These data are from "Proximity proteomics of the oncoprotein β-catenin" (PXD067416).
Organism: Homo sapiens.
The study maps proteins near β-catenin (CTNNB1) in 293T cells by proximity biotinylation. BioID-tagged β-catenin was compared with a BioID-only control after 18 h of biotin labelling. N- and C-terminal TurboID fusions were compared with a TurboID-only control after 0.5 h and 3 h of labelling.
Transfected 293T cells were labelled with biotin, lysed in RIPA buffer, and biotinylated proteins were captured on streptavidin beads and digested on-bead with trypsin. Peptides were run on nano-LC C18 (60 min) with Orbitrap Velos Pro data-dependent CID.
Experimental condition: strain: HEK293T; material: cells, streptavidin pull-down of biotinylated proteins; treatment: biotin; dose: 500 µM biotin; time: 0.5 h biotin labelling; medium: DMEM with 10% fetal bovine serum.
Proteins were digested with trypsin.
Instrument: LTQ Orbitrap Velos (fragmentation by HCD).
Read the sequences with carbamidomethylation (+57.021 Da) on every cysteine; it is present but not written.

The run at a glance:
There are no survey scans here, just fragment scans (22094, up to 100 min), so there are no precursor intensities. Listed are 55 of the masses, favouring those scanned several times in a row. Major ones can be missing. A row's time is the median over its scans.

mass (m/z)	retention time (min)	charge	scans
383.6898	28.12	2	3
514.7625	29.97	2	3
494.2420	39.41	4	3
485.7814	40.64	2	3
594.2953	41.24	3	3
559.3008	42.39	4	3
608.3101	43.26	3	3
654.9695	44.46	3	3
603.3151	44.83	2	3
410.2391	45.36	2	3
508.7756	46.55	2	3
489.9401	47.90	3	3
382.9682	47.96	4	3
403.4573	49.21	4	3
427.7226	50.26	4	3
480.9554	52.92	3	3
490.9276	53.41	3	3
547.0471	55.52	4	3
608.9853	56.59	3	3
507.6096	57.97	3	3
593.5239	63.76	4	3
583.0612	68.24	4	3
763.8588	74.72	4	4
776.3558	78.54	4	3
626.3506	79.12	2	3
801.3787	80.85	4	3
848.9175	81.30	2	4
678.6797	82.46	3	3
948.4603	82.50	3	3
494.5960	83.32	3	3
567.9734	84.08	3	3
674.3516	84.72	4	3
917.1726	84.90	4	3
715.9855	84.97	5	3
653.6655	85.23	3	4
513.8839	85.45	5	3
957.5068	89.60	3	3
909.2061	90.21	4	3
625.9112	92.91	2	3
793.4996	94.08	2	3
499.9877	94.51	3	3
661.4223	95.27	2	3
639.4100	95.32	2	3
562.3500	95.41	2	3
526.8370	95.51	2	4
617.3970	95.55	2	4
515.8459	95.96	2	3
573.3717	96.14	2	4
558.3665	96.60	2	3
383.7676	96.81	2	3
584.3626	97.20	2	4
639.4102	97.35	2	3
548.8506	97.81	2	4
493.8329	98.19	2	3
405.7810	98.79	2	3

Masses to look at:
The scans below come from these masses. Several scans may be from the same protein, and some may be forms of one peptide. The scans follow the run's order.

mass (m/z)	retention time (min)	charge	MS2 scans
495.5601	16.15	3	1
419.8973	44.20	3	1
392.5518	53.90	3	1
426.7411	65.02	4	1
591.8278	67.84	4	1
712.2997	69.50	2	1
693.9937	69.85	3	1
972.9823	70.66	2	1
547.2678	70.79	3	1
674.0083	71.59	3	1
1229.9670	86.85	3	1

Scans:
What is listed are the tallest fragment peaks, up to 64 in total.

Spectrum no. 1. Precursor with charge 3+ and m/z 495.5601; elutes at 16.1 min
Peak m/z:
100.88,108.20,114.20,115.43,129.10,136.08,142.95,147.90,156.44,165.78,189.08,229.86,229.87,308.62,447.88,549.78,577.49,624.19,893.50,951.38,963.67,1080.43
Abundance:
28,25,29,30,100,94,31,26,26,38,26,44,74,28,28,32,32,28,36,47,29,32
ID: KIYEDGDDDMKR
P(correct): 60%
Peak identities: 951.38: y8, 1080.43: y9, 136.08: immonium Y

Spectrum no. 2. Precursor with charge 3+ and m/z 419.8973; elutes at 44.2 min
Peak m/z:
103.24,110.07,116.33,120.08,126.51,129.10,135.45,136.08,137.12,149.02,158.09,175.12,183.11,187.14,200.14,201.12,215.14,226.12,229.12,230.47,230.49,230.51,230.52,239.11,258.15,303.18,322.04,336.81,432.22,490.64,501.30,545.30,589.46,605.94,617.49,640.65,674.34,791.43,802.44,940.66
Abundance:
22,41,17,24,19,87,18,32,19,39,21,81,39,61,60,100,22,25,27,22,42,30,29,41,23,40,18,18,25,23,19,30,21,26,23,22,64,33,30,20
ID: IDINKEIEQR
P(correct): 99%
Peak identities: 175.12: y1, 303.18: y2, 432.22: y3, 545.30: y4, 674.34: y5, 802.44: y6, 229.12: b2, 158.09: y1-NH3, 201.12: a2

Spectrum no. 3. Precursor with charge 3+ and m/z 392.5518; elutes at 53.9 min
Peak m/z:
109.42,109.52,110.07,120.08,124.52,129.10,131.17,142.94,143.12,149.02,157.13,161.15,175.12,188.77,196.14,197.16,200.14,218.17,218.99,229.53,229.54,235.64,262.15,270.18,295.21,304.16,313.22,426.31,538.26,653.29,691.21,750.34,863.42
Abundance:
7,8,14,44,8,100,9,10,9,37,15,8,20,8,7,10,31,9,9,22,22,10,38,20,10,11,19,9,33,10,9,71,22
ID: LAKLPDFESR
P(correct): 99%
Peak identities: 175.12: y1, 262.15: y2, 538.26: y4, 653.29: y5, 750.34: y6, 863.42: y7, 313.22: b3, 426.31: b4, 295.21: b3-H2O, 157.13: a2, 200.14: int AK, 120.08: immonium F

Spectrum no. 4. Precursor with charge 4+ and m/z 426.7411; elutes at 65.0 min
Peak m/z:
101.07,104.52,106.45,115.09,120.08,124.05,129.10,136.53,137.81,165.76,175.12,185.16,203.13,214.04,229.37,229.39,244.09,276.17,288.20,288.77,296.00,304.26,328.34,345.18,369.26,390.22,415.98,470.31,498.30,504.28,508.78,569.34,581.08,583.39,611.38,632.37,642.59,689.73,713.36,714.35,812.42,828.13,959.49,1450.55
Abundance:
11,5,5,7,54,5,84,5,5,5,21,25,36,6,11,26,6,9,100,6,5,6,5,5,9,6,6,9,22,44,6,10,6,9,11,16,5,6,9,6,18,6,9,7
ID: LVREIAQDFKTDLR
P(correct): 99%
Peak identities: 175.12: y1, 288.20: y2, 504.28: y4, 632.37: y5, 390.22: y6²⁺, 369.26: b3, 498.30: b4, 611.38: b5, 185.16: a2, 470.31: a4, 583.39: a5, 244.09: int QD, 276.17: int FK, 345.18: int KTD, 101.07: immonium Q, 120.08: immonium F

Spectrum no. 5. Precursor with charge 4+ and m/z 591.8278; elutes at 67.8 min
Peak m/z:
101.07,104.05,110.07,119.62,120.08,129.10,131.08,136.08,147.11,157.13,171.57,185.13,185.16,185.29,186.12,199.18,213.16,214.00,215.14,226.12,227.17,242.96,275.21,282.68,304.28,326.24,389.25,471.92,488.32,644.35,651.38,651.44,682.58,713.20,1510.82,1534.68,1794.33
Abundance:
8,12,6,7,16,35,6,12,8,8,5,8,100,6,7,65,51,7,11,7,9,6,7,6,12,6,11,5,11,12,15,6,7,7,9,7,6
ID: VIILGDSGVGKTSLMNQYVNKK
P(correct): 90%
Peak identities: 147.11: y1, 275.21: y2, 389.25: y3, 488.32: y4, 651.38: y5, 213.16: b2, 326.24: b3, 129.10: y1-H2O, 185.16: a2, 186.12: int GK, 199.18: int II-CO, 227.17: int II, 101.07: immonium Q, 104.05: immonium M, 136.08: immonium Y

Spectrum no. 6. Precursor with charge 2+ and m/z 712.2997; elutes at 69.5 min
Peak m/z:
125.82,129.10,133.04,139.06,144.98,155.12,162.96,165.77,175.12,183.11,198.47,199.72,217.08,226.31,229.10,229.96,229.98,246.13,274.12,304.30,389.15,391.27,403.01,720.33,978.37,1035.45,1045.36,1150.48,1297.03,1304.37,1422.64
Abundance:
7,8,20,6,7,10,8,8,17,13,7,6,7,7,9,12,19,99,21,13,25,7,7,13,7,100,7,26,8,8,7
ID: CLDPSMTEWER
P(correct): 90%
Peak identities: 175.12: y1, 720.33: y5, 1035.45: y8, 1150.48: y9, 274.12: b2, 389.15: b3, 133.04: a1, 246.13: a2

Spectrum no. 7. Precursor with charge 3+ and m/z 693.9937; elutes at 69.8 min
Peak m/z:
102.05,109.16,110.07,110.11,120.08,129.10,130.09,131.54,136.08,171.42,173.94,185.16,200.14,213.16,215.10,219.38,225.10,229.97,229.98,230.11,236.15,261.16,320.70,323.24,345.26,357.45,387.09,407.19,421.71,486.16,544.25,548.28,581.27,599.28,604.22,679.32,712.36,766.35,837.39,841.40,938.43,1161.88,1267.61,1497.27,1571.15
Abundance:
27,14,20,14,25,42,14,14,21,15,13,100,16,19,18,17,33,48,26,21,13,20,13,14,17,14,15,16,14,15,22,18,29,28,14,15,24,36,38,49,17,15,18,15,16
ID: SHSSSILEVDSTASMGGWTK
P(correct): 90%
Peak identities: 548.28: y5, 679.32: y6, 766.35: y7, 837.39: y8, 938.43: y9, 225.10: b2, 599.28: b6, 712.36: b7, 841.40: b8, 129.10: y1-H2O, 130.09: y1-NH3, 581.27: b6-H2O, 102.05: immonium E, 110.07: immonium H

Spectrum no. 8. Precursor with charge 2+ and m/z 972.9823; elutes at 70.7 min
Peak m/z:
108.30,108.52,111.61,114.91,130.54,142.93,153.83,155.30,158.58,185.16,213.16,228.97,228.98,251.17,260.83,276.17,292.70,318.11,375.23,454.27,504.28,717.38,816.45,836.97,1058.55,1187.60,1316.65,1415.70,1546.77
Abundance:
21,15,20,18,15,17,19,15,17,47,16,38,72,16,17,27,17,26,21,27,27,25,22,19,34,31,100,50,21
ID: VLEGMVEENQVNVEVTR
P(correct): 99%
Peak identities: 276.17: y2, 375.23: y3, 504.28: y4, 717.38: y6, 816.45: y7, 1058.55: y9, 1187.60: y10, 1316.65: y11, 1415.70: y12, 213.16: b2, 185.16: a2, 318.11: int EGM

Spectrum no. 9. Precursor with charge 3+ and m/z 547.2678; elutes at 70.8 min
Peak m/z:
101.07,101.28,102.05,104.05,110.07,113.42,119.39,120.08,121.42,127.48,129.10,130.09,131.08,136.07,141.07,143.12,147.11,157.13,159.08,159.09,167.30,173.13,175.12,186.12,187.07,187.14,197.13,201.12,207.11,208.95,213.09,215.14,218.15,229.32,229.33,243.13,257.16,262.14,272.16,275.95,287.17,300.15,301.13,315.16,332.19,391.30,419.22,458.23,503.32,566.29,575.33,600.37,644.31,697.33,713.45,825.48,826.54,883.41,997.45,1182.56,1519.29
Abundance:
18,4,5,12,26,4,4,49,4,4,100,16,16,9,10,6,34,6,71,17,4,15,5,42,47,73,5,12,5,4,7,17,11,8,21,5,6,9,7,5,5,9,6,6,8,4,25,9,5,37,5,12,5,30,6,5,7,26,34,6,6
ID: DAISAGKNWMFSNAK
P(correct): 99%
Peak identities: 147.11: y1, 218.15: y2, 332.19: y3, 419.22: y4, 566.29: y5, 697.33: y6, 883.41: y7, 997.45: y8, 1182.56: y10, 187.07: b2, 300.15: b3, 129.10: y1-H2O, 130.09: y1-NH3, 201.12: y2-NH3, 315.16: y3-NH3, 159.08: a2, 272.16: a3, 186.12: int GK, 257.16: int AGK, 301.13: int NW, 104.05: immonium M, 120.08: immonium F, 159.09: immonium W

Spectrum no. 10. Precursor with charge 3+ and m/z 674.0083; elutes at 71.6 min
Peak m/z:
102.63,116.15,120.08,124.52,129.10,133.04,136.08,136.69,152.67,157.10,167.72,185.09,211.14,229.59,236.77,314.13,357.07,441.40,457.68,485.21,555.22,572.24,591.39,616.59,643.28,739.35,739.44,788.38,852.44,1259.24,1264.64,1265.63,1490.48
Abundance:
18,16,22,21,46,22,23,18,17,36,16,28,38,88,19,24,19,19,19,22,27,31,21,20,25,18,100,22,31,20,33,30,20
ID: SPCNLAIPSEVDVEKYAK
P(correct): 90%
Peak identities: 852.44: y7, 1264.64: y11, 185.09: b2, 572.24: b5, 643.28: b6, 129.10: y1-H2O, 555.22: b5-NH3, 739.35: b7-NH3, 157.10: a2, 314.13: int PSE, 485.21: int PCNL, 133.04: immonium C(cam), 136.08: immonium Y

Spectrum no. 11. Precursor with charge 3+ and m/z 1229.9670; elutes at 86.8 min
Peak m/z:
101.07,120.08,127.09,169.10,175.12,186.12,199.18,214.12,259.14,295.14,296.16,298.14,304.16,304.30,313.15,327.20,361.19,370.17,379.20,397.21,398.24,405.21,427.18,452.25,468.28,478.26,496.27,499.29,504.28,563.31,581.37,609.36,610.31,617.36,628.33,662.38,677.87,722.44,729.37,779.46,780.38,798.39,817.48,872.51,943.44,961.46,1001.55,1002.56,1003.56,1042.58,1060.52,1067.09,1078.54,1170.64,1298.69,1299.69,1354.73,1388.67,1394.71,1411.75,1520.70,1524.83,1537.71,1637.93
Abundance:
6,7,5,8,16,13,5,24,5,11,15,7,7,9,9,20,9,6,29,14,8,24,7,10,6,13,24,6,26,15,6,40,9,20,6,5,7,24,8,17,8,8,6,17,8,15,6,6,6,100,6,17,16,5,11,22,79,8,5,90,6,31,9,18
ID: NVIATETSYVTGSTMPPTTVILGPSQPQSLIVTER
P(correct): 90%
Peak identities: 175.12: y1, 304.16: y2, 405.21: y3, 504.28: y4, 617.36: y5, 817.48: y7, 1042.58: y9, 1170.64: y10, 1354.73: y12, 677.87: y12²⁺, 1411.75: y13, 1524.83: y14, 1637.93: y15, 1067.09: y20²⁺, 214.12: b2, 327.20: b3, 398.24: b4, 499.29: b5, 628.33: b6, 729.37: b7, 1078.54: b10, 1394.71: y13-NH3, 610.31: b6-H2O, 798.39: b8-H2O, 961.46: b9-H2O, 1060.52: b10-H2O, 1537.71: b15-H2O, 186.12: a2, 295.14: int PSQ-H2O, 296.16: int PPT, 313.15: int PSQ, 370.17: int GPSQ, 397.21: int PPTT, 496.27: int PPTTV, 609.36: int PPTTVI, 101.07: immonium Q

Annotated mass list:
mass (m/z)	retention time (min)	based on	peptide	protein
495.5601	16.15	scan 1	KIYEDGDDDMKR (uncertain)	CACYBP, if the peptide is right
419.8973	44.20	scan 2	IDINKEIEQR	DSG2
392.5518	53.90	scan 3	LAKLPDFESR	DSG2
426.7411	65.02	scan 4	LVREIAQDFKTDLR	H3C15 (or a close relative)
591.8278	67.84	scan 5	VIILGDSGVGKTSLMNQYVNKK	RAB7A
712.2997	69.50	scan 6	CLDPSMTEWER	GPATCH1
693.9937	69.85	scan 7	SHSSSILEVDSTASMGGWTK	USP54
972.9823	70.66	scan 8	VLEGMVEENQVNVEVTR	DSG2
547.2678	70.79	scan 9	DAISAGKNWMFSNAK	CHERP
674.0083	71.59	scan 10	SPCNLAIPSEVDVEKYAK	SUPT20H
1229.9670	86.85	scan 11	NVIATETSYVTGSTMPPTTVILGPSQPQSLIVTER	DSG2

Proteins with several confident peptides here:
- Scans 2, 3, 8 and 11: 4 peptides of Desmoglein-2 (DSG2, Q14126). These scans cover residues 276-292, 449-458, 845-854 and 932-966 of its 1118 residues.